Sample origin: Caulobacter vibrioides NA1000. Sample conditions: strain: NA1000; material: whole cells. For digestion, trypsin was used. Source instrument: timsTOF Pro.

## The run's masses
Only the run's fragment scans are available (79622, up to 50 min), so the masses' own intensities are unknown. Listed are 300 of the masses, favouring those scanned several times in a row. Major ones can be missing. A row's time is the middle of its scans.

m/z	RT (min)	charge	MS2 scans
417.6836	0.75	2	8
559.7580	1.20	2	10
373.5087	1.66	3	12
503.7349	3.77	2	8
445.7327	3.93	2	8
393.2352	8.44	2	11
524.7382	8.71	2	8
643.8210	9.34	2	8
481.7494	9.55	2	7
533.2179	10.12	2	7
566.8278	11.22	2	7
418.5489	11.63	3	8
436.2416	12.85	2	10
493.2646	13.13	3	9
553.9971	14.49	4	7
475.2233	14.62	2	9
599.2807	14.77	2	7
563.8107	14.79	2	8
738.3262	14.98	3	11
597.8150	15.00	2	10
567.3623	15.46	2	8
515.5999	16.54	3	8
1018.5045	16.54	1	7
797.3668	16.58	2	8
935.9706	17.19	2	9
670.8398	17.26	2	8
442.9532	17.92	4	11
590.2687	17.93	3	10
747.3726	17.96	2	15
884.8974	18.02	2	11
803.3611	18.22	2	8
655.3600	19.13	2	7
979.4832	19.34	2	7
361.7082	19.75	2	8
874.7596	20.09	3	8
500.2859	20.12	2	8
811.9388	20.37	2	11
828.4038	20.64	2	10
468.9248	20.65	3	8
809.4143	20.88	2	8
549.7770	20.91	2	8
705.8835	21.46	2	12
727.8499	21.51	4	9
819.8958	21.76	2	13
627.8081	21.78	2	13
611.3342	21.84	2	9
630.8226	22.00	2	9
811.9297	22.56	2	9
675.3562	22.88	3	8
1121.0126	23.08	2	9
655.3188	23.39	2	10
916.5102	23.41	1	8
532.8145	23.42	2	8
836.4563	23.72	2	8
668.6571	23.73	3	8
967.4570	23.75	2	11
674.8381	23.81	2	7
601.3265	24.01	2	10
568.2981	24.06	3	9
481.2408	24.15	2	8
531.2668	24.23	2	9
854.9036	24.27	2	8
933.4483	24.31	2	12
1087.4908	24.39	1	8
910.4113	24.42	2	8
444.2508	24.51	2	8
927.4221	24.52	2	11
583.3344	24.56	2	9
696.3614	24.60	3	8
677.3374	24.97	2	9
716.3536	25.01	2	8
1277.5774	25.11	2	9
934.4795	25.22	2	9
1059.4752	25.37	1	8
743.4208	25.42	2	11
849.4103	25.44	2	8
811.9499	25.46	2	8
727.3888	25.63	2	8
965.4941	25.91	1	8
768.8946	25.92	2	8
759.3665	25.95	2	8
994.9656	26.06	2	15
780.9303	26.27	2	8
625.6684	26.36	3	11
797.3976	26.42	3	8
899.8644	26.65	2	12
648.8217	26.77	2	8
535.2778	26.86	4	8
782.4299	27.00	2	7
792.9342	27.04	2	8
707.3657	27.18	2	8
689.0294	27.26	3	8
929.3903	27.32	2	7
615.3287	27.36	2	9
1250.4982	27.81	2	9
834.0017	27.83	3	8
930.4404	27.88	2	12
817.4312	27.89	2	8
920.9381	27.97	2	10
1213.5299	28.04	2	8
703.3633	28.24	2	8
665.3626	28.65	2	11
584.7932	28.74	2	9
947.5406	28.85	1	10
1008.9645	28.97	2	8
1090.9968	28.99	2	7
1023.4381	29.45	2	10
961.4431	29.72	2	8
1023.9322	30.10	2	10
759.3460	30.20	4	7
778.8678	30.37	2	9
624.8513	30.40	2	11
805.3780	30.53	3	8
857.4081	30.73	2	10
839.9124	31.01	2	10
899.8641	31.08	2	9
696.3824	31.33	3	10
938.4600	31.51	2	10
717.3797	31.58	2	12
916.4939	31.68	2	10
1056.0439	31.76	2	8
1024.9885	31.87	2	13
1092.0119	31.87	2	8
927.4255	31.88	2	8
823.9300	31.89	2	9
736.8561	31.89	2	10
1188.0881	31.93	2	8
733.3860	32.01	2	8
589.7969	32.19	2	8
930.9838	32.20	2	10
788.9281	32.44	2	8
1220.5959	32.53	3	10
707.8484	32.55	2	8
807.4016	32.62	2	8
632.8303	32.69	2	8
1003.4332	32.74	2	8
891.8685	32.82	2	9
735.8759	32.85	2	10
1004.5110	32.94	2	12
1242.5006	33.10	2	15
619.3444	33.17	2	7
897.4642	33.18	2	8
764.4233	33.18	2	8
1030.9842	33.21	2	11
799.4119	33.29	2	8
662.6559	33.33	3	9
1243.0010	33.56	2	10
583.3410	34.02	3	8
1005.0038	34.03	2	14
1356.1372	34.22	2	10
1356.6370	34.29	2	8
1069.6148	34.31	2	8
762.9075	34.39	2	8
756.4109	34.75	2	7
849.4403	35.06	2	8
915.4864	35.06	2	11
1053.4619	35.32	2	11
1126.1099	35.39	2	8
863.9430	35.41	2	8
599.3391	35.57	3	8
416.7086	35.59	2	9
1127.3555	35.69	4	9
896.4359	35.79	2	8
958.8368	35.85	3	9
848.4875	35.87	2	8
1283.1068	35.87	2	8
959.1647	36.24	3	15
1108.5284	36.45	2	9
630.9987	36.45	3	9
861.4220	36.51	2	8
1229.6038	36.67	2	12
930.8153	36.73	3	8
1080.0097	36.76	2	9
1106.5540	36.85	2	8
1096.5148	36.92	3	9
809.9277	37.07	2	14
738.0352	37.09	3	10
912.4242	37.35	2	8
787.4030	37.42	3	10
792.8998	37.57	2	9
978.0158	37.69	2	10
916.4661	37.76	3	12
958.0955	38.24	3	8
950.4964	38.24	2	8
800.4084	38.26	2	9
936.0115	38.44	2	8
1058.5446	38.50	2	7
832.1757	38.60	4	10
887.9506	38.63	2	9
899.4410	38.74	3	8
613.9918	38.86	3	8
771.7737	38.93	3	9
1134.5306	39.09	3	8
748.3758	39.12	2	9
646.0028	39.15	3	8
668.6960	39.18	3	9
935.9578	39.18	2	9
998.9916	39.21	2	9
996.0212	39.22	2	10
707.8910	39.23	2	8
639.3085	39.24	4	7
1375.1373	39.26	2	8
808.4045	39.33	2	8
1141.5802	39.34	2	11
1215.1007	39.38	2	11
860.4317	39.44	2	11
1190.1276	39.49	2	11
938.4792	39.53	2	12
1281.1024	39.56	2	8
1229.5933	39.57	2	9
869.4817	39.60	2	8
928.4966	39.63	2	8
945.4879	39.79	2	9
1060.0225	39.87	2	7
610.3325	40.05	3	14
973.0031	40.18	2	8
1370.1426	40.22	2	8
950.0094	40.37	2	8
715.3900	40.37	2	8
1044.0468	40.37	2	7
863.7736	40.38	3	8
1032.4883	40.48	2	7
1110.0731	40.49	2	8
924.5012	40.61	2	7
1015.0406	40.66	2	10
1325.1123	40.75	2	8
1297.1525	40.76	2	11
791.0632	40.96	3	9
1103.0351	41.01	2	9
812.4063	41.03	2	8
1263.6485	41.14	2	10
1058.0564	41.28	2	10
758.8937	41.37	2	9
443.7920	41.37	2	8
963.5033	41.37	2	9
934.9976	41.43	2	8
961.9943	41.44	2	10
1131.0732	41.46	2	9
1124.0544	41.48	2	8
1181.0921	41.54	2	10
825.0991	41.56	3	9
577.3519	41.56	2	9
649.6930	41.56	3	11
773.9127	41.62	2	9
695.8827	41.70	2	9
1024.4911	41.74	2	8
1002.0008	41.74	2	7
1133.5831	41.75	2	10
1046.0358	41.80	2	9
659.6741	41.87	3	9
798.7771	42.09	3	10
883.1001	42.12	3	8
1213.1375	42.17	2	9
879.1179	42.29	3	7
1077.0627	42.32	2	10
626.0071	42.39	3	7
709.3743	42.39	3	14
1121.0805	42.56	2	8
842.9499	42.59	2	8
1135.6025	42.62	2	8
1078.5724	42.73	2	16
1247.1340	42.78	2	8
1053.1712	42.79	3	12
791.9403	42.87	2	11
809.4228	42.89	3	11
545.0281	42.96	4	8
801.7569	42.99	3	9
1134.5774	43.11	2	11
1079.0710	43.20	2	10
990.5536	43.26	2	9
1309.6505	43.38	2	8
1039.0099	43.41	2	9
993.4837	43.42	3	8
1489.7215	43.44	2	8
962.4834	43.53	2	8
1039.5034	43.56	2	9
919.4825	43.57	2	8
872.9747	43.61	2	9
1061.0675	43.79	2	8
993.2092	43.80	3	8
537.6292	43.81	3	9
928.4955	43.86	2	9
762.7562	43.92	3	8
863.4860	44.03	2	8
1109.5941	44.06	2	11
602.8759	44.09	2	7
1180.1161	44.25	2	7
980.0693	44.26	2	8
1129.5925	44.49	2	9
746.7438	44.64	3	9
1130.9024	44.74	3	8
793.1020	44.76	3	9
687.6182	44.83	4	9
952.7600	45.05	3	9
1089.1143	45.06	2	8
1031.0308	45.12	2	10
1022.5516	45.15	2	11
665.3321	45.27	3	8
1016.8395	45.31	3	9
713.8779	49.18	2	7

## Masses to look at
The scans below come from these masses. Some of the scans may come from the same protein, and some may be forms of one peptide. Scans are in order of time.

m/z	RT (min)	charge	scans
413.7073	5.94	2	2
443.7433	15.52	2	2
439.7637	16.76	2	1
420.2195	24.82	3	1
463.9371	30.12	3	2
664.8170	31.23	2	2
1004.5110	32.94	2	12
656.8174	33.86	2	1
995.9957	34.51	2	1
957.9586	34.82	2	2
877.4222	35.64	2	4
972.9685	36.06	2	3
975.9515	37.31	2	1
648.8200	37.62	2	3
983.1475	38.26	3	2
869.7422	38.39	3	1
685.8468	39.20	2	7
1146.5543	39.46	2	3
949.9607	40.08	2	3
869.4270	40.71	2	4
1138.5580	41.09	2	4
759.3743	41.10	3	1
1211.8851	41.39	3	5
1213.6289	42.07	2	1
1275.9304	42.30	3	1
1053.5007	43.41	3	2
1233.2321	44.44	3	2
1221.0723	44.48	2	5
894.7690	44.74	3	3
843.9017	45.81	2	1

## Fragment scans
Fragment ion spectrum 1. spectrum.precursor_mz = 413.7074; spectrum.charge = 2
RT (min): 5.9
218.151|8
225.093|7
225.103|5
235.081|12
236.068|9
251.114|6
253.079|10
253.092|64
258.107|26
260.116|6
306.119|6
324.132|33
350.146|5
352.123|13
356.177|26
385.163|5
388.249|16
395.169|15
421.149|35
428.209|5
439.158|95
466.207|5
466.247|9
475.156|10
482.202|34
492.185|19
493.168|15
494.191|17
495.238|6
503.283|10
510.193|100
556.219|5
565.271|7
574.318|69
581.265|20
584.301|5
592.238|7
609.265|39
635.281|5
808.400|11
Plausible peptides:
#1 DHADAVAK [confident]
From: D-xylose 1-dehydrogenase (CCNA_01642, A0A0H3C8G0)
Ion assignments: 510.193: b5+; 439.158: b4+; 574.318: y6+; 253.092: b2+; 609.265: b6+; 421.149: b4-H2O+; 482.202: a5+; 324.132: b3+; 258.107: int. ADA; 581.265: a6+; 492.185: b5-H2O+; 388.249: y4+; 395.169: int. HADA; 235.081: b2-H2O+; 503.283: y5+; 218.151: y2+; 306.119: b3-H2O+

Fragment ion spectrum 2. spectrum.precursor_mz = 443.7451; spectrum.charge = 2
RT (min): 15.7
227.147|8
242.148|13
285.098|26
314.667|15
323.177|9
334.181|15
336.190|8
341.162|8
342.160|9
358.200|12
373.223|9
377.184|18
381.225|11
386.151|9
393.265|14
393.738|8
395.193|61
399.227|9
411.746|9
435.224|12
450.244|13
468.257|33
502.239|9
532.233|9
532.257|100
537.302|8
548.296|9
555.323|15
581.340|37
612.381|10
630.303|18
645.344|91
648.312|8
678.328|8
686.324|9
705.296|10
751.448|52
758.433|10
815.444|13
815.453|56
Plausible peptides:
#1 AGLLHM(ox)TK [confident]
From: D-xylose 1-dehydrogenase (CCNA_01642, A0A0H3C8G0)
Ion assignments: 532.257: y4+; 645.344: y5+; 395.193: y3+; 751.448: y7-CH4SO+; 581.340: y5-CH4SO+; 468.257: y4-CH4SO+; 377.184: y3-H2O+; 815.444: y7+; 242.148: b3+; 435.224: parent-NH3++; 758.433: y6+; 386.151: int. HM(ox)T; 399.227: y7-H2O++; 323.177: y5++; 411.746: parent-CH4SO++

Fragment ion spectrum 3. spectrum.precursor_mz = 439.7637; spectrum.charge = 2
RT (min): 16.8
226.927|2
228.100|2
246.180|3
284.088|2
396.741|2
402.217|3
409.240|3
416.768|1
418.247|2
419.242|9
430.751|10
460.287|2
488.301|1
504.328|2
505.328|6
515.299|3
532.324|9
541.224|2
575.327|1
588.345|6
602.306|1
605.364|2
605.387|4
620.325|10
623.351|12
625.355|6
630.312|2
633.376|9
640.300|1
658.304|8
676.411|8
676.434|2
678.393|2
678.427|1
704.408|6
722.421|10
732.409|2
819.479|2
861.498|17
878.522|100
Plausible peptides:
#1 RVYITAR [confident]
From: D-xylose 1-dehydrogenase (CCNA_01642, A0A0H3C8G0)
Ion assignments: 878.522: parent+; 623.351: y5+; 722.421: y6+; 633.376: b5+; 532.324: b4+; 419.242: b3+; 676.411: a6+; 704.408: b6+; 402.217: b3-NH3+; 515.299: b4-NH3+; 460.287: y4+; 504.328: a4+

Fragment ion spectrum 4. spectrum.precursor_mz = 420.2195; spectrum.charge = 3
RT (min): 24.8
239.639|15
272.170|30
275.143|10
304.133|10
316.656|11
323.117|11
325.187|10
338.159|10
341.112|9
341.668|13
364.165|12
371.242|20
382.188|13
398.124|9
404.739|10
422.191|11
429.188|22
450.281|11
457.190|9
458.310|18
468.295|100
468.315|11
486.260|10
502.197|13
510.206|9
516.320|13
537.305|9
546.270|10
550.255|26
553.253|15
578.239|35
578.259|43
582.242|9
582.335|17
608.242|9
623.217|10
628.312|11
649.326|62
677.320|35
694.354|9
Plausible peptides:
#1 C(cam)RGFGVNPVPR [confident]
From: TonB-dependent receptor (CCNA_02910, A0A0H3CBS1)
Ion assignments: 468.295: y4+; 649.326: a6+; 578.259: b5+; 677.320: b6+; 272.170: y2+; 550.255: a5+; 371.242: y3+; 582.335: y5+; 450.281: y4-H2O+

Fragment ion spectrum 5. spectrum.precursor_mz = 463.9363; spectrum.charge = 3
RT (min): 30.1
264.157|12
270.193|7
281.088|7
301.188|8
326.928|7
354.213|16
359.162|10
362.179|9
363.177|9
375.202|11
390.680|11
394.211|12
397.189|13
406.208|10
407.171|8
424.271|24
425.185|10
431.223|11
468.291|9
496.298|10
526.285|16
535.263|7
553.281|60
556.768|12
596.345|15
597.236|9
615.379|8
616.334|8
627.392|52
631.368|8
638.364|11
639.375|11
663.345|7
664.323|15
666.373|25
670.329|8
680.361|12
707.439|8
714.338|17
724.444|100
Plausible peptides:
#1 KYGGFLPGIRPGK [confident]
From: Protein translocase subunit SecY (secY, A0A0H3C710)
Ion assignments: 724.444: y7+; 553.281: b5+; 627.392: y6+; 666.373: b6+; 424.271: int. PGIR; 354.213: y7-NH3++; 638.364: a6+; 375.202: int. GGFL; 406.208: b4+; 425.185: int. YGGF; 631.368: y12++; 301.188: y3+; 270.193: int. IR; 535.263: b5-H2O+

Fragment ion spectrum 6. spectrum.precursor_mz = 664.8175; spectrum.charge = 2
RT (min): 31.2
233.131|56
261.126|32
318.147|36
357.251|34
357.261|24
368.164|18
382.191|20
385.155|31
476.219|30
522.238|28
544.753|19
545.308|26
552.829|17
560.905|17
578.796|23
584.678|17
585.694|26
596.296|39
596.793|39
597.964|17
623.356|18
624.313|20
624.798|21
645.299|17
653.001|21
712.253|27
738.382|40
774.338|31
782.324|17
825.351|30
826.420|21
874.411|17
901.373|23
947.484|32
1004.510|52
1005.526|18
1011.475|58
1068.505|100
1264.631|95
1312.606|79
Plausible peptides:
#1 M(ox)IGGESSFM(ox)PLK [probable]
From: Protein translocase subunit SecY (secY, A0A0H3C710)
Ion assignments: 1068.505: y10+; 1011.475: y9+; 233.131: a2+; 738.382: y6+; 318.147: b3+; 357.251: y3+; 947.484: y9-CH4SO+; 261.126: b2+; 825.351: b8+

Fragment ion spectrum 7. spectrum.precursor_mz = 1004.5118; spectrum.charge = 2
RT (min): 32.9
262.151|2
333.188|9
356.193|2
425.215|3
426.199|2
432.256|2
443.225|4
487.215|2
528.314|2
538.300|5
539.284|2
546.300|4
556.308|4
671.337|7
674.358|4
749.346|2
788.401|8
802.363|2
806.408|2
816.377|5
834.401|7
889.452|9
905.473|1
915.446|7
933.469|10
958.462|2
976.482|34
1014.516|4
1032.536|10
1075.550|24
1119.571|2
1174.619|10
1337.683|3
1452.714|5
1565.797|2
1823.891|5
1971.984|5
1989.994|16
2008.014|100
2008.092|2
Plausible peptides:
#1 LANGSIDYVVSTNQNVASR [confident]
From: TonB-dependent receptor (CCNA_02910, A0A0H3CBS1)
Ion assignments: 2008.014: parent+; 976.482: y9+; 1075.550: y10+; 933.469: b9+; 1032.536: b10+; 1174.619: y11+; 333.188: y3+; 889.452: y8+; 788.401: y7+; 671.337: b7+; 834.401: b8+; 1823.891: y17+; 538.300: b6-H2O+; 1452.714: y13+; 556.308: b6+; 546.300: y5+; 674.358: y6+; 443.225: b5+; 1337.683: y12+; 425.215: b5-H2O+; 806.408: a8+; 432.256: y4+; 1119.571: b11+; 958.462: y9-H2O+; 426.199: b5-NH3+; 356.193: b4+; 528.314: a6+; 262.151: y2+; 539.284: b6-NH3+; 1565.797: y14+; 905.473: a9+

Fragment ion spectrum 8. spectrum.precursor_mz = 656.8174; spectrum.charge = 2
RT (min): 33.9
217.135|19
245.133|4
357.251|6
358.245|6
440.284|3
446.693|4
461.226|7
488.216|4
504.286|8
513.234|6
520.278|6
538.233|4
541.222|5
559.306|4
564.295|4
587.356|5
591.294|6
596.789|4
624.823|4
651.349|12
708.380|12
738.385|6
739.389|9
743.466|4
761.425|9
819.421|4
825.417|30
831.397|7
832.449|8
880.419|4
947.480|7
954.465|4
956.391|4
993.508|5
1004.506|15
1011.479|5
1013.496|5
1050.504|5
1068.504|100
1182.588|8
Compared with scan 6, the neutral mass is about 16.00 Da lighter. The peaks in common include that scan's y3+, y6+, y9+ and y10+. Moved by the same mass: that scan's b2+ to 245.133.
Plausible peptides:
#1 MIGGESSFM(ox)PLK [confident]
From: Protein translocase subunit SecY (secY, A0A0H3C710)
Ion assignments: 1068.504: y10+; 825.417: y7+; 217.135: a2+; 1004.506: y10-CH4SO+; 651.349: y5+; 504.286: y4+; 947.480: y9-CH4SO+; 738.385: y6+; 357.251: y3+; 591.294: y11++; 587.356: y5-CH4SO+; 1050.504: y10-H2O+; 1011.479: y9+; 954.465: y8+; 245.133: b2+; 956.391: b9+; 488.216: b5+; 440.284: y4-CH4SO+

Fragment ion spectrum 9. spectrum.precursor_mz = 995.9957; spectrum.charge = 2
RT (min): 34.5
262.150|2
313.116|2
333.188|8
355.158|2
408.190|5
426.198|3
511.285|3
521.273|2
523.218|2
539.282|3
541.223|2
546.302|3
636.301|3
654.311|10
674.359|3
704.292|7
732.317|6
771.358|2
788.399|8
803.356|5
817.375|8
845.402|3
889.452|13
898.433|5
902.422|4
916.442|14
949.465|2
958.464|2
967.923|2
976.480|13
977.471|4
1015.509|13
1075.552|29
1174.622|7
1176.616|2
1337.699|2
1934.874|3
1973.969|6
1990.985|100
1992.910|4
Compared with scan 7, the neutral mass is about 17.03 Da lighter. The peaks in common include scan 7's y5+, y6+, y7+, y8+, y9+, y10+, y11+ and y12+. Shifted by that mass: scan 7's b5+ to 426.198, b6+ to 539.282, b7+ to 654.311, b8+ to 817.375, b9+ to 916.442.
Plausible peptides:
#1 LAN(-nh3)GSIDYVVSTNQNVASR [likely]
From: TonB-dependent receptor (CCNA_02910, A0A0H3CBS1), if the peptide is right
Ion assignments: 1990.985: parent+; 1075.552: y10+; 916.442: b9+; 1015.509: b10+; 889.452: y8+; 976.480: y9+; 654.311: b7+; 333.188: y3+; 788.399: y7+; 817.375: b8+; 1174.622: y11+; 408.190: b5-H2O+; 898.433: b9-H2O+; 636.301: b7-H2O+; 546.302: y5+; 674.359: y6+; 539.282: b6+; 511.285: a6+; 426.198: b5+; 521.273: b6-H2O+; 262.150: y2+; 1337.699: y12+; 958.464: y9-H2O+; 313.116: int. AN(-nh3)GS

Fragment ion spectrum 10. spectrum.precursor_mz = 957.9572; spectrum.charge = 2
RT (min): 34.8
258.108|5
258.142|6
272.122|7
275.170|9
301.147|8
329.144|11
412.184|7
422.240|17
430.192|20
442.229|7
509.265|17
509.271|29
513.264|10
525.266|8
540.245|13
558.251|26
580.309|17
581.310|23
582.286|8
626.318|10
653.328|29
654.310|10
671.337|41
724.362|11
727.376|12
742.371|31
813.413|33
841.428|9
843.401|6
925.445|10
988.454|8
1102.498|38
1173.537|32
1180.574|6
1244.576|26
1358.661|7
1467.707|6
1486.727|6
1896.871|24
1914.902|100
Plausible peptides:
#1 ASAAEQLAANM(ox)NFASFQK [confident]
From: Protein translocase subunit SecY (secY, A0A0H3C710)
Ion assignments: 1914.902: parent+; 671.337: b7+; 1102.498: y9+; 813.413: b9+; 1173.537: y10+; 742.371: b8+; 653.328: b7-H2O+; 509.271: y4+; 1244.576: y11+; 558.251: b6+; 430.192: b5+; 422.240: y3+; 580.309: y5+; 540.245: b6-H2O+; 727.376: y6+; 329.144: int. AEQ; 724.362: b8-H2O+; 654.310: b7-NH3+; 275.170: y2+; 841.428: y7+; 301.147: b4+; 988.454: y8+; 442.229: int. AEQL; 412.184: b5-H2O+; 272.122: int. AAE; 1180.574: y11-CH4SO+; 258.142: y2-NH3+; 1467.707: y13-H2O+; 843.401: y15++; 258.108: int. EQ

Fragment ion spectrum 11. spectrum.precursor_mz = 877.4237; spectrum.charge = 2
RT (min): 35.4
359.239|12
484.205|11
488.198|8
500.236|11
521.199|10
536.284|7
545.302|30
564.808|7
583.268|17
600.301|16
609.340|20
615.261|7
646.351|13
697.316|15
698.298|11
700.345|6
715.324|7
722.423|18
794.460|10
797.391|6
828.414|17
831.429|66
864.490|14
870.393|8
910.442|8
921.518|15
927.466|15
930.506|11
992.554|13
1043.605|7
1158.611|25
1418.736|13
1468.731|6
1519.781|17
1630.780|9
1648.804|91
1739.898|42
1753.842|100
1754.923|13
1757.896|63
Plausible peptides:
#1 IGEAEDM(ox)AGAAIYLASR [probable]
From: D-xylose 1-dehydrogenase (CCNA_01642, A0A0H3C8G0)
Ion assignments: 1753.842: parent+; 609.340: y5+; 722.423: y6+; 921.518: y9+; 864.490: y8+; 992.554: y10+; 500.236: b5+; 698.298: b7-CH4SO+; 615.261: b6+

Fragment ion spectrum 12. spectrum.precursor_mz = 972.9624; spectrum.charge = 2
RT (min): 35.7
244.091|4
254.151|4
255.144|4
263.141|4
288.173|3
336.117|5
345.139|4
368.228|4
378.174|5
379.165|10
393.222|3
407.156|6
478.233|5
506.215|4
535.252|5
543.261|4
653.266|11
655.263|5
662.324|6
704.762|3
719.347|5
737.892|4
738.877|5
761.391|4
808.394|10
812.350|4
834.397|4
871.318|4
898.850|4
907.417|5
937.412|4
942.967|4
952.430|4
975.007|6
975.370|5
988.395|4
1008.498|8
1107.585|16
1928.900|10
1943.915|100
Plausible peptides:
#1 AGDYVM(ox)GGAVTVDGGVSFAR [probable]
From: D-xylose 1-dehydrogenase (CCNA_01642, A0A0H3C8G0)
Ion assignments: 1107.585: y11+; 653.266: b6+; 808.394: y8+; 1008.498: y10+; 407.156: b4+; 478.233: a5+; 336.117: int. GDY; 244.091: b3+; 506.215: b5+; 937.412: b10+; 393.222: y3+

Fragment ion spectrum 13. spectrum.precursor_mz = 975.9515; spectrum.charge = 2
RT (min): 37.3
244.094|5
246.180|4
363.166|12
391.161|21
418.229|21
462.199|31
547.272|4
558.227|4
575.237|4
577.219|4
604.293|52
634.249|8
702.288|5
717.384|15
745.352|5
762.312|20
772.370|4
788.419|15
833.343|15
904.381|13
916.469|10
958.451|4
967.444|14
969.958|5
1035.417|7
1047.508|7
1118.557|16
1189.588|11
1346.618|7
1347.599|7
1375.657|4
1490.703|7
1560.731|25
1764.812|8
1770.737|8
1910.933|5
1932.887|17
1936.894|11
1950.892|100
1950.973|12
Plausible peptides: unassigned

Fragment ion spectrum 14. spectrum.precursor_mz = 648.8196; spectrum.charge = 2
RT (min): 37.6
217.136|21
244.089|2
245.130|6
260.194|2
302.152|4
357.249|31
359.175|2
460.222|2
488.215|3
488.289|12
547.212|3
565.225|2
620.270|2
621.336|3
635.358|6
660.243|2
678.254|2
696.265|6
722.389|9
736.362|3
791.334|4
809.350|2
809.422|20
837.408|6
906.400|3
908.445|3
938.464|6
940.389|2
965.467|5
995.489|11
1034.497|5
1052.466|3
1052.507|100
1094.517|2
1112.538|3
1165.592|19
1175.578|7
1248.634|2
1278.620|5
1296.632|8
Against scan 8, the neutral mass is about 16.00 Da lighter. Shared peaks include scan 8's b2+, b5+ and y3+. Moved by the same mass: that scan's b9+ to 940.389, y4+ to 488.289, y5+ to 635.358, y6+ to 722.389, y7+ to 809.422.
Plausible peptides:
#1 MIGGESSFMPLK [confident]
From: Protein translocase subunit SecY (secY, A0A0H3C710)
Ion assignments: 1052.507: y10+; 357.249: y3+; 217.136: a2+; 809.422: y7+; 1165.592: y11+; 488.289: y4+; 995.489: y9+; 722.389: y6+; 1296.632: parent+; 938.464: y8+; 635.358: y5+; 245.130: b2+; 1034.497: y10-H2O+; 302.152: b3+; 791.334: b8-H2O+; 488.215: b5+; 260.194: y2+; 940.389: b9+; 460.222: a5+; 809.350: b8+; 359.175: b4+

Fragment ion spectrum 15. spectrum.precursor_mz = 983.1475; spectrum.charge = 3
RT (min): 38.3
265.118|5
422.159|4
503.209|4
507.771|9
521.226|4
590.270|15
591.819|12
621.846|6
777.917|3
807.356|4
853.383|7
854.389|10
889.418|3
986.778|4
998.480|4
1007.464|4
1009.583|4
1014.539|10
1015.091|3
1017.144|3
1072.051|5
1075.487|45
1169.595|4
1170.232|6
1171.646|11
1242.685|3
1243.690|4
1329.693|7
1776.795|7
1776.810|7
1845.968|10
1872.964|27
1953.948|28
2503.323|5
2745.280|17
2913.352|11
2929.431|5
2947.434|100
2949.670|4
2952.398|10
Plausible peptides:
#1 AIRAPSIGELYAPQSNGFPTATDPC(cam)SAR [possible]
From: TonB-dependent receptor (CCNA_02910, A0A0H3CBS1), if the peptide is right
Ion assignments: 2947.434: parent+; 1075.487: y10+; 1872.964: b18+; 590.270: y5+; 1171.646: b11+; 1776.795: y17+; 853.383: y16++; 621.846: b12++; 1243.690: b12+ iso1; 777.917: b15++; 1242.685: b12+
Apparently also in the isolation window: EYEVADIDSETGDPIKRPATSADHFPAPFPNEIAAR/4 at m/z 982.48, with 521.226: b4+; 1014.539: y9+; 1329.693: y12+; 2503.323: y23+; 2745.280: b25+; 2913.352: b27+

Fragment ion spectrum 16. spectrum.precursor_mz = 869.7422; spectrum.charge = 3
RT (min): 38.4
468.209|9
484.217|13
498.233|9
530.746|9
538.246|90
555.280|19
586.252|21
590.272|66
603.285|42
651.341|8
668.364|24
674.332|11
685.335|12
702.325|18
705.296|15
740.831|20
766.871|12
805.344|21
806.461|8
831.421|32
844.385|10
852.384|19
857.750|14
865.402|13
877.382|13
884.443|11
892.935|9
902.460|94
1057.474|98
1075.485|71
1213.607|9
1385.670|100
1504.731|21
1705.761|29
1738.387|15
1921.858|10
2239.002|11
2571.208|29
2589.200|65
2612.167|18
Plausible peptides:
#1 APSIGELYAPQSNGFPTATDPC(cam)SAR [probable]
From: TonB-dependent receptor (CCNA_02910, A0A0H3CBS1)
Ion assignments: 1385.670: b14+; 1057.474: y10-H2O+; 902.460: b9+; 538.246: y10++; 1075.485: y10+; 590.272: y5+; 831.421: b8+; 1705.761: y16+; 668.364: b7+; 740.831: y14++; 555.280: b6+; 705.296: y6+; 877.382: y8+; 484.217: int. PQSNG; 2239.002: y21+; 884.443: b9-H2O+; 1921.858: y18-H2O+; 844.385: y16-H2O++

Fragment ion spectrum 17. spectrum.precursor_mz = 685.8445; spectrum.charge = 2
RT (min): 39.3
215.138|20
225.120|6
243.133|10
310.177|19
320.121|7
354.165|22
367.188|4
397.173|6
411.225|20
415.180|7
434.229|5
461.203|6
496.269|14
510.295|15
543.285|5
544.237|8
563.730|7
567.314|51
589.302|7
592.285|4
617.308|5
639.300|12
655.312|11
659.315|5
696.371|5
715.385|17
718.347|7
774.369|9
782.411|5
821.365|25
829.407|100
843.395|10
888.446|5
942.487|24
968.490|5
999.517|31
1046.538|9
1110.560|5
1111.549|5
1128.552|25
Plausible peptides:
#1 ELEGLDFGVTYK [confident]
From: TonB-dependent receptor (CCNA_02910, A0A0H3CBS1)
Ion assignments: 829.407: y7+; 567.314: y5+; 999.517: y9+; 1128.552: y10+; 942.487: y8+; 354.165: b3-H2O+; 215.138: a2+; 411.225: y3+; 310.177: y2+; 510.295: y4+; 639.300: b6-H2O+; 243.133: b2+; 843.395: b8-H2O+; 415.180: int. EGLD; 225.120: b2-H2O+; 1111.549: y10-NH3+; 1110.560: y10-H2O+; 696.371: y6-H2O+

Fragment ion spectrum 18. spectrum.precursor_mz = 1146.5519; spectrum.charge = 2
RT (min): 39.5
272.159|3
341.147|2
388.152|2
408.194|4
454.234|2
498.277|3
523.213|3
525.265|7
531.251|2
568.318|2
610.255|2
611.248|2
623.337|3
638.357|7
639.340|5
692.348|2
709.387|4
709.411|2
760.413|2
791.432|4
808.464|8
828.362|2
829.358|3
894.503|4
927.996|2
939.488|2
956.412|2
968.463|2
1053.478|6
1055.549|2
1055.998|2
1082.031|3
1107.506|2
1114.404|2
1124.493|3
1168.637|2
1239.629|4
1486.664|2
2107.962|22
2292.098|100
Plausible peptides:
#1 LAPENIAVSC(cam)IAPGAFASDM(ox)NK [confident]
From: D-xylose 1-dehydrogenase (CCNA_01642, A0A0H3C8G0)
Ion assignments: 2292.098: parent+; 2107.962: y20+; 808.464: b8+; 638.357: b6+; 525.265: b5+; 1053.478: y10+; 791.432: b8-NH3+; 1239.629: b12+; 709.387: b7+; 408.194: y3+; 1124.493: y11+; 523.213: y4+; 828.362: y7+; 610.255: y5+; 692.348: b7-NH3+; 531.251: int. PGAFAS; 341.147: int. PEN; 956.412: y9+

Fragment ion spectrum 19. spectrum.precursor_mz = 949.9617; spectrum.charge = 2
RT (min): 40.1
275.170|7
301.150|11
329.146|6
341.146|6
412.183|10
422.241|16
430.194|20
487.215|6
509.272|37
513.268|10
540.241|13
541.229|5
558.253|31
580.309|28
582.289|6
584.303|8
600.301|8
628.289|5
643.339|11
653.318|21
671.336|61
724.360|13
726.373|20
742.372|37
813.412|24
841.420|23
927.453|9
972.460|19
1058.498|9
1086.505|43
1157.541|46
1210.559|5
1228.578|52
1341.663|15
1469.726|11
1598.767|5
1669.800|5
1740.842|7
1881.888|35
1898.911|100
Compared with scan 10, the neutral mass is about 15.99 Da lighter. Recurring here: scan 10's b7+, b8+, b9+, y2+, y3+, y4+, y5+ and y7+. Shifted by that mass: that scan's y8+ to 972.460, y9+ to 1086.505, y10+ to 1157.541, y11+ to 1228.578.
Plausible peptides:
#1 ASAAEQLAANMNFASFQK [confident]
From: Protein translocase subunit SecY (secY, A0A0H3C710)
Ion assignments: 1898.911: parent+; 671.336: b7+; 1228.578: y11+; 1157.541: y10+; 1086.505: y9+; 742.372: b8+; 509.272: y4+; 558.253: b6+; 580.309: y5+; 813.412: b9+; 841.420: y7+; 430.194: b5+; 972.460: y8+; 422.241: y3+; 1341.663: y12+; 540.241: b6-H2O+; 724.360: b8-H2O+; 301.150: b4+; 643.339: a7+; 1469.726: y13+; 412.183: b5-H2O+; 1058.498: b11+; 927.453: b10+; 1740.842: y16+; 275.170: y2+; 329.146: int. AEQ; 1669.800: y15+; 541.229: b6-NH3+; 1210.559: y11-H2O+; 1598.767: y14+

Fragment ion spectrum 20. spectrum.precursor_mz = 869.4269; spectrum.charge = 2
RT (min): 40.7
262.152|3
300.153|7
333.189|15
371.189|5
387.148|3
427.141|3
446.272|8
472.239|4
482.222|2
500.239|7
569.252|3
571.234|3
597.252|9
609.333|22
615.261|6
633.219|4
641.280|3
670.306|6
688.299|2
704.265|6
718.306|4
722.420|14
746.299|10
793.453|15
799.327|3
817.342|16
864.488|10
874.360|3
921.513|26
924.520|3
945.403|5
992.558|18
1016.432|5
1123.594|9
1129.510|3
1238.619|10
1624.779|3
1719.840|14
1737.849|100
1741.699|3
Relative to scan 11, this peptide measures about 15.99 Da lighter. Shared peaks include scan 11's b5+, b6+, y5+, y6+, y8+, y9+ and y10+.
Plausible peptides:
#1 IGEAEDMAGAAIYLASR [confident]
From: D-xylose 1-dehydrogenase (CCNA_01642, A0A0H3C8G0)
Ion assignments: 1737.849: parent+; 921.513: y9+; 609.333: y5+; 992.558: y10+; 817.342: b8+; 793.453: y7+; 333.189: y3+; 722.420: y6+; 746.299: b7+; 1238.619: y12+; 864.488: y8+; 597.252: b6-H2O+; 1123.594: y11+; 446.272: y4+; 500.239: b5+; 300.153: b3+; 615.261: b6+; 1016.432: b11+; 945.403: b10+; 371.189: b4+; 472.239: a5+; 718.306: a7+; 874.360: b9+; 1624.779: y16+; 799.327: b8-H2O+; 262.152: y2+; 1129.510: b12+; 387.148: int. GEAE; 482.222: b5-H2O+

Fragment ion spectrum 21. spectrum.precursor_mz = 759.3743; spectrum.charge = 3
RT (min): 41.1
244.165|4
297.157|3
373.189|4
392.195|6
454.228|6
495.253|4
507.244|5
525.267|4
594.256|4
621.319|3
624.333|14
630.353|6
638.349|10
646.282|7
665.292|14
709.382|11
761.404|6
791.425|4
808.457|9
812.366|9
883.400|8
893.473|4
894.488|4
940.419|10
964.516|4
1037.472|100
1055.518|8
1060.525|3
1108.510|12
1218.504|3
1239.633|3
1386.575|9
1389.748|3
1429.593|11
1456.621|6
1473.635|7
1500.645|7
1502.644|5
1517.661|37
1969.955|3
Against scan 18, the neutral mass is about 15.99 Da lighter. Shared peaks include scan 18's b5+, b6+, b7+, b8+ and b12+. Shifted by that mass: scan 18's y5+ to 594.256, y7+ to 812.366, y9+ to 940.419, y10+ to 1037.472, y11+ to 1108.510.
Plausible peptides:
#1 LAPENIAVSC(cam)IAPGAFASDMNK [confident]
From: D-xylose 1-dehydrogenase (CCNA_01642, A0A0H3C8G0)
Ion assignments: 1037.472: y10+; 665.292: y6+; 624.333: int. PENIAV; 1108.510: y11+; 709.382: b7+; 638.349: b6+; 940.419: y9+; 808.457: b8+; 812.366: y7+; 883.400: y8+; 1055.518: b10+; 454.228: int. PENI; 392.195: y3+; 594.256: y5+; 791.425: b8-NH3+; 373.189: int. PGAF; 525.267: b5+; 621.319: b6-NH3+; 297.157: int. APGA; 1239.633: b12+

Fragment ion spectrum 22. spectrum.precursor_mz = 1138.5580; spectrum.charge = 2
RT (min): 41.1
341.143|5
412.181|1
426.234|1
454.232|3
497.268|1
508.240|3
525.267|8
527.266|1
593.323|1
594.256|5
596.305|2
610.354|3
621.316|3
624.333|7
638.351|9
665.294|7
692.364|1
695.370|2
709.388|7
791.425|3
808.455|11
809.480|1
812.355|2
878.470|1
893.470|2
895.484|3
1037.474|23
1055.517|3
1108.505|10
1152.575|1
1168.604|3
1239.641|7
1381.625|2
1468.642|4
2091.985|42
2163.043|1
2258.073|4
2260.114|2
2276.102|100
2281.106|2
The same neutral mass as scan 21, in a different charge state and at about the same time. The peaks in common include that scan's b8+, b10+, b12+, y5+, y6+, y7+, y10+ and y11+.
Plausible peptides:
#1 LAPENIAVSC(cam)IAPGAFASDMNK [confident]
From: D-xylose 1-dehydrogenase (CCNA_01642, A0A0H3C8G0)
Ion assignments: 2276.102: parent+; 2091.985: y20+; 1037.474: y10+; 808.455: b8+; 1108.505: y11+; 638.351: b6+; 525.267: b5+; 665.294: y6+; 1239.641: b12+; 709.388: b7+; 624.333: int. PENIAV; 594.256: y5+; 1468.642: y14+; 610.354: a6+; 895.484: b9+; 1168.604: b11+; 791.425: b8-NH3+; 454.232: int. PENI; 508.240: b5-NH3+; 1055.517: b10+; 1381.625: y13+; 812.355: y7+; 878.470: b9-NH3+; 2163.043: y21+; 412.181: int. APEN; 692.364: b7-NH3+

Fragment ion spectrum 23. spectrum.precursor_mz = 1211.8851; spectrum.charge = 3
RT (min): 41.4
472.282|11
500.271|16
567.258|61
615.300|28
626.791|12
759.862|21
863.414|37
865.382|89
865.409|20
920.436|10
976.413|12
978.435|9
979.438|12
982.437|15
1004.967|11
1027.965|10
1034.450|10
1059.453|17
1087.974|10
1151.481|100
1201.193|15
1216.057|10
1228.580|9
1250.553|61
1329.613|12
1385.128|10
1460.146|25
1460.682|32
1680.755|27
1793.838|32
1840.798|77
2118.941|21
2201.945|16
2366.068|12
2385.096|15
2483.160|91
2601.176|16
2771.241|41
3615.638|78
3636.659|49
Plausible peptides:
#1 VTDAIDTFGGGTANLM(ox)NVC(cam)YGPLVN(deam)GNPNSPYC(cam)K [probable]
From: TonB-dependent receptor (CCNA_02910, A0A0H3CBS1)
Ion assignments: 1151.481: y10+; 2483.160: b24+; 865.382: y7+; 1840.798: y16+; 567.258: y4+; 1250.553: y11+; 2771.241: y26+; 863.414: b8+; 1460.682: y13+; 1793.838: b18+; 615.300: b6+; 1680.755: y15+; 500.271: b5+; 2366.068: b23-H2O+; 979.438: y8+; 920.436: b9+

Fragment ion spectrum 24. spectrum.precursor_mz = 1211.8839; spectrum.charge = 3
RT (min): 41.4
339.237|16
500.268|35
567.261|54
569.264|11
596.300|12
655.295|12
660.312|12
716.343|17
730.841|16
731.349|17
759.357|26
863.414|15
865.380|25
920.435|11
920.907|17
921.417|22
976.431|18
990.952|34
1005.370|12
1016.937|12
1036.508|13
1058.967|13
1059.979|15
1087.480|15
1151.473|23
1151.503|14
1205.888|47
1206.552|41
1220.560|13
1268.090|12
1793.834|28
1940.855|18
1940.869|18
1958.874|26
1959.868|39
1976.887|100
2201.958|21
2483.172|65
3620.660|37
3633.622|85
Same precursor as scan 23 and at about the same time. Recurring here: that scan's b5+, b8+, b9+, b18+, b24+, y4+, y7+ and y10+.
Plausible peptides:
#1 VTDAIDTFGGGTANLM(ox)NVC(cam)YGPLVN(deam)GNPNSPYC(cam)K [likely]
#2 VTDAIDTFGGGTANLM(ox)NVC(cam)YGPLVNGN(deam)PNSPYC(cam)K [unlikely]
Same sequence; the site is what is uncertain.
From: TonB-dependent receptor (CCNA_02910, A0A0H3CBS1)
Ion assignments, taking the likeliest candidate: 3633.622: parent+; 2483.172: b24+; 567.261: y4+; 1205.888: parent-H2O+++; 1206.552: b13+; 500.268: b5+; 1793.834: b18+; 759.357: y14++; 865.380: y7+; 1151.473: y10+; 921.417: y16++ iso1; 716.343: b7+; 731.349: y13++ iso1; 920.907: y16++; 730.841: y13++; 863.414: b8+; 596.300: int. PLVN(deam)GN; 920.435: b9+

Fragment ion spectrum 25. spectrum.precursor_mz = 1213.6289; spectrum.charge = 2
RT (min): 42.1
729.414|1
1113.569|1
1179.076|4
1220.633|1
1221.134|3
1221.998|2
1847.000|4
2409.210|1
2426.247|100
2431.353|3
Plausible peptides:
#1 SLYTN(deam)TWLYTIKPDDISAPVK [possible]
From: TonB-dependent receptor (CCNA_02910, A0A0H3CBS1), if the peptide is right
Ion assignments: 2426.247: parent+; 1847.000: y16+; 1113.569: y19++; 729.414: y7+

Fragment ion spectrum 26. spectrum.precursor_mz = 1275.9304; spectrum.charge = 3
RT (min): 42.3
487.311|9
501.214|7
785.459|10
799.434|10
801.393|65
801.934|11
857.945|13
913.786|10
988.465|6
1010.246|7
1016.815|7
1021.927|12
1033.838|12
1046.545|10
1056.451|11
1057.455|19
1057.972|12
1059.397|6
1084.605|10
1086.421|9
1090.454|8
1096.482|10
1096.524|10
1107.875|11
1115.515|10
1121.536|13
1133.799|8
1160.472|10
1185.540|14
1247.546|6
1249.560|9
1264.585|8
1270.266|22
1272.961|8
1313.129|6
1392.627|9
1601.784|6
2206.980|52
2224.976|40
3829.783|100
Plausible peptides:
#1 KAAAC(cam)DAAAEELSQYGEC(cam)VSLPGDVSTMEGIQGLAAR [possible]
From: D-xylose 1-dehydrogenase (CCNA_01642, A0A0H3C8G0), if the peptide is right
Ion assignments: 801.393: y16++; 2206.980: b21-H2O+; 2224.976: b21+; 1270.266: parent-NH3+++; 857.945: y17++; 1056.451: b20++; 785.459: y8+; 1115.515: y22-NH3++; 1601.784: y16+; 1247.546: b24++; 1313.129: y25++

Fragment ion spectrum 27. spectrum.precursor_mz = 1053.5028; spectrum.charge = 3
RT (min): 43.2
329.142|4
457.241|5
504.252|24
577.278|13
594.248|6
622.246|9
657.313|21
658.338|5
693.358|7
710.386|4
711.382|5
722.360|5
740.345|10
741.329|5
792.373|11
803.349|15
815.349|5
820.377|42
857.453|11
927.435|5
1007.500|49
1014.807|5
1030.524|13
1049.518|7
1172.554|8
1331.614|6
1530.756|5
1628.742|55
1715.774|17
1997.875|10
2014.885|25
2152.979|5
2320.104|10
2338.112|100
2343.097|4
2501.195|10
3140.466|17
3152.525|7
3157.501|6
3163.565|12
Plausible peptides:
#1 NLTQEAYPILGGNASPSNSGYPAVYDVM(ox)GR as its M+1 isotope [unlikely]
#2 NLTQEAYPILGGN(deam)ASPSNSGYPAVYDVM(ox)GR [unlikely]
From: TonB-dependent receptor (CCNA_02910, A0A0H3CBS1), if the peptide is right
Ion assignments, taking the likeliest candidate: 2338.112: y23+; 1628.742: y15+; 820.377: b7+; 2014.885: y20+; 657.313: b6+; 1715.774: y16+; 803.349: b7-NH3+; 1030.524: b9+; 1997.875: y20-NH3+; 2320.104: y23-H2O+; 2501.195: y24+; 3157.501: parent+; 457.241: b4+

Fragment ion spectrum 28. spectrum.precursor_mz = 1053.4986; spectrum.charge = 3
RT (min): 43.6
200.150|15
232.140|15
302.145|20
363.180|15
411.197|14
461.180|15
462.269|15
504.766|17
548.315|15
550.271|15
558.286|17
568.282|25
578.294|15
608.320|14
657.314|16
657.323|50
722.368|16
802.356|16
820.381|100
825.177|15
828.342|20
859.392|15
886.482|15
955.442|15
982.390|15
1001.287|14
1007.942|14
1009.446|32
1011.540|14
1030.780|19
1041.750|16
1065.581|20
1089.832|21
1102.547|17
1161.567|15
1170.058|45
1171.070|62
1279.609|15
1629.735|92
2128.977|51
Plausible peptides:
#1 NLTQEAYPILGGNASPSN(deam)SGYPAVYDVM(ox)GR [possible]
From: TonB-dependent receptor (CCNA_02910, A0A0H3CBS1), if the peptide is right
Ion assignments: 820.381: b7+; 1629.735: y15+; 2128.977: y21+; 657.323: b6+; 1170.058: y23++; 568.282: b5-H2O+; 232.140: y2+

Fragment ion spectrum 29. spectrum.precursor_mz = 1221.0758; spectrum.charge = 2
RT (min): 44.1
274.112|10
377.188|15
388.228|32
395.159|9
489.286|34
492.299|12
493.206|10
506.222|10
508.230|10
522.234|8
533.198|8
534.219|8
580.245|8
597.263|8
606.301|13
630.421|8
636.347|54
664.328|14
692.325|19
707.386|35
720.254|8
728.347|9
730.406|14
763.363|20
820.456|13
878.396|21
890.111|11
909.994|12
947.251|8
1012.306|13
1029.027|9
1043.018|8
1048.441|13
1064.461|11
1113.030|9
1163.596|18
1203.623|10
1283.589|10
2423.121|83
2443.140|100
Plausible peptides:
#1 NYVDLSADWDVNDNLAFTGGVR [confident]
From: TonB-dependent receptor (CCNA_02910, A0A0H3CBS1)
Ion assignments: 636.347: y6+; 707.386: y7+; 489.286: y5+; 388.228: y4+; 878.396: b8+; 763.363: b7+; 692.325: b6+; 1163.596: y11+; 377.188: b3+; 664.328: a6+; 820.456: y8+; 1064.461: b9+

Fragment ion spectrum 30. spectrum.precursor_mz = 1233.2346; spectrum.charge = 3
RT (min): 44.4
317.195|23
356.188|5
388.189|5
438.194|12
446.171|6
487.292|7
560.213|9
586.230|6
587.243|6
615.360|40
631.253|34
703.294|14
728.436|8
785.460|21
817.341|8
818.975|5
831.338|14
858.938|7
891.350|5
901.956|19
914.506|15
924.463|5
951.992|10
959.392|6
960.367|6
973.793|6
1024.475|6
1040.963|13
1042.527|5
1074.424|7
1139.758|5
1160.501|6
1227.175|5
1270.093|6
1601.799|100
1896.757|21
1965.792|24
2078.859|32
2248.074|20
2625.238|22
Plausible peptides:
#1 AAAC(cam)DAAAEELSQYGEC(cam)VSLPGDVSTMEGIQGLAAR [probable]
From: D-xylose 1-dehydrogenase (CCNA_01642, A0A0H3C8G0)
Ion assignments: 1601.799: y16+; 615.360: y6+; 631.253: b7+; 2078.859: b20-H2O+; 1965.792: b19-H2O+; 317.195: y3+; 2625.238: y25+; 785.460: y8+; 1896.757: b18+; 914.506: y9+; 831.338: b9+; 560.213: b6+; 728.436: y7+; 487.292: y5+; 1160.501: b12+; 960.367: b10+; 446.171: int. GEC(cam)V

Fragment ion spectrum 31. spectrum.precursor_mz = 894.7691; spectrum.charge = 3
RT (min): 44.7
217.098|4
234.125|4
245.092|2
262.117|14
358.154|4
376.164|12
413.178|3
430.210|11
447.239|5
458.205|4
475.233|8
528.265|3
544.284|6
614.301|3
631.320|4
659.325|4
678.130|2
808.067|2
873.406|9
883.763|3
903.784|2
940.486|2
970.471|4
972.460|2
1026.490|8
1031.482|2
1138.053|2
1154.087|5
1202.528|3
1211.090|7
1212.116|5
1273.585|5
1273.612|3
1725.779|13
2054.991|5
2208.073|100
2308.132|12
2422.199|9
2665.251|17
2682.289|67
Plausible peptides:
#1 FNNVGVNLVWSHLDDVVDDNPASR [probable]
From: TonB-dependent receptor (CCNA_02910, A0A0H3CBS1)
Ion assignments: 2208.073: y20+; 2682.289: parent+; 262.117: b2+; 1725.779: y15+; 376.164: b3+; 873.406: y8+; 1026.490: y18++; 475.233: b4+; 1211.090: b22++; 544.284: y5+; 1154.087: y21++; 631.320: b6+; 234.125: a2+; 458.205: b4-NH3+; 358.154: b3-H2O+; 1202.528: y11+; 614.301: b6-NH3+; 245.092: b2-NH3+; 940.486: b9-NH3+; 972.460: y9+

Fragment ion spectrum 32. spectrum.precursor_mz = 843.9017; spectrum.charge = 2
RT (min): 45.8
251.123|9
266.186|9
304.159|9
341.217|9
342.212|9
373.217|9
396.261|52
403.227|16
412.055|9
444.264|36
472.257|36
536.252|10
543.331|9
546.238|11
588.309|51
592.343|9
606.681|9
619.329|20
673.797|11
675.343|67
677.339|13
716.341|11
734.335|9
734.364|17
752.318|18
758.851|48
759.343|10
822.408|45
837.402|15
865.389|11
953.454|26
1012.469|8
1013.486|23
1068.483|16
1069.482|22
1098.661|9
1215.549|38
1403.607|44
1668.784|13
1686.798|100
Plausible peptides:
#1 GLLGMFDMFSGGAVER [confident]
From: Protein translocase subunit SecY (secY, A0A0H3C710)
Ion assignments: 1686.798: parent+; 675.343: y7+; 588.309: y6+; 758.851: y14++; 822.408: y8+; 1403.607: y13+; 1215.549: y11+; 444.264: a5+; 472.257: b5+; 953.454: y9+; 619.329: b6+; 734.364: b7+; 1068.483: y10+; 403.227: y3+; 837.402: a8+; 673.797: y12++; 716.341: b7-H2O+; 865.389: b8+; 341.217: b4+; 304.159: y2+; 266.186: b3-H2O+; 1012.469: b9+

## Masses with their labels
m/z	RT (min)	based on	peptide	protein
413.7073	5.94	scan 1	DHADAVAK	D-xylose 1-dehydrogenase (A0A0H3C8G0)
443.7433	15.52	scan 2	AGLLHM(ox)TK	D-xylose 1-dehydrogenase (A0A0H3C8G0)
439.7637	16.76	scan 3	RVYITAR	D-xylose 1-dehydrogenase (A0A0H3C8G0)
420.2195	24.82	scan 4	C(cam)RGFGVNPVPR	TonB-dependent receptor (A0A0H3CBS1)
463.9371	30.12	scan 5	KYGGFLPGIRPGK	secY
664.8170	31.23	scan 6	M(ox)IGGESSFM(ox)PLK	secY
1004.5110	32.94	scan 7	LANGSIDYVVSTNQNVASR	TonB-dependent receptor (A0A0H3CBS1)
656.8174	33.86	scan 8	MIGGESSFM(ox)PLK	secY
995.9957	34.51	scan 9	LAN(-nh3)GSIDYVVSTNQNVASR (uncertain)	TonB-dependent receptor (A0A0H3CBS1), if the peptide is right
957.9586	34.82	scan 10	ASAAEQLAANM(ox)NFASFQK	secY
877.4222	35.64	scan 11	IGEAEDM(ox)AGAAIYLASR	D-xylose 1-dehydrogenase (A0A0H3C8G0)
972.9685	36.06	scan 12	AGDYVM(ox)GGAVTVDGGVSFAR	D-xylose 1-dehydrogenase (A0A0H3C8G0)
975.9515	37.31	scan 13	unlabelled	-
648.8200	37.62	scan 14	MIGGESSFMPLK	secY
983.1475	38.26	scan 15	AIRAPSIGELYAPQSNGFPTATDPC(cam)SAR (uncertain)	TonB-dependent receptor (A0A0H3CBS1), if the peptide is right
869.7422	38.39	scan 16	APSIGELYAPQSNGFPTATDPC(cam)SAR	TonB-dependent receptor (A0A0H3CBS1)
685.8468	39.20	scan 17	ELEGLDFGVTYK	TonB-dependent receptor (A0A0H3CBS1)
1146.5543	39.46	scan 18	LAPENIAVSC(cam)IAPGAFASDM(ox)NK	D-xylose 1-dehydrogenase (A0A0H3C8G0)
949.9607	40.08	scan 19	ASAAEQLAANMNFASFQK	secY
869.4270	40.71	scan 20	IGEAEDMAGAAIYLASR	D-xylose 1-dehydrogenase (A0A0H3C8G0)
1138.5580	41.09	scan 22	LAPENIAVSC(cam)IAPGAFASDMNK	D-xylose 1-dehydrogenase (A0A0H3C8G0)
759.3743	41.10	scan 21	LAPENIAVSC(cam)IAPGAFASDMNK	D-xylose 1-dehydrogenase (A0A0H3C8G0)
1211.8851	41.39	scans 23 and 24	VTDAIDTFGGGTANLM(ox)NVC(cam)YGPLVN(deam)GNPNSPYC(cam)K	TonB-dependent receptor (A0A0H3CBS1)
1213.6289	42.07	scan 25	SLYTN(deam)TWLYTIKPDDISAPVK (uncertain)	TonB-dependent receptor (A0A0H3CBS1), if the peptide is right
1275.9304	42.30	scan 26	KAAAC(cam)DAAAEELSQYGEC(cam)VSLPGDVSTMEGIQGLAAR (uncertain)	D-xylose 1-dehydrogenase (A0A0H3C8G0), if the peptide is right
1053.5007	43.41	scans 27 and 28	NLTQEAYPILGGNASPSN(deam)SGYPAVYDVM(ox)GR (only a guess)	TonB-dependent receptor (A0A0H3CBS1), if the peptide is right
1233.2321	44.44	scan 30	AAAC(cam)DAAAEELSQYGEC(cam)VSLPGDVSTMEGIQGLAAR	D-xylose 1-dehydrogenase (A0A0H3C8G0)
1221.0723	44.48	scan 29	NYVDLSADWDVNDNLAFTGGVR	TonB-dependent receptor (A0A0H3CBS1)
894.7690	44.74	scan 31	FNNVGVNLVWSHLDDVVDDNPASR	TonB-dependent receptor (A0A0H3CBS1)
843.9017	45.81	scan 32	GLLGMFDMFSGGAVER	secY

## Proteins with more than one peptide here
- Scans 1, 2, 3, 11, 12, 18, 20, 21, 22 and 30: 7 peptides of D-xylose 1-dehydrogenase (CCNA_01642, A0A0H3C8G0). These scans cover residues 36-42, 44-79, 167-174, 180-201, 205-212 and 219-255 of its 255 residues. Scan 26 may belong here too.
- Scans 4, 7, 16, 17, 23, 24, 29 and 31: 7 peptides of TonB-dependent receptor (CCNA_02910, A0A0H3CBS1). These scans cover residues 652-676, 749-782, 787-817, 864-874, 885-908 and 918-939 of its 979 residues. Scans 9, 15, 25, 27 and 28 may belong here too.
- Scans 5, 6, 8, 10, 14, 19 and 32: 4 peptides of Protein translocase subunit SecY (secY, A0A0H3C710). These scans cover residues 2-19, 63-78, 260-271 and 354-366 of its 451 residues.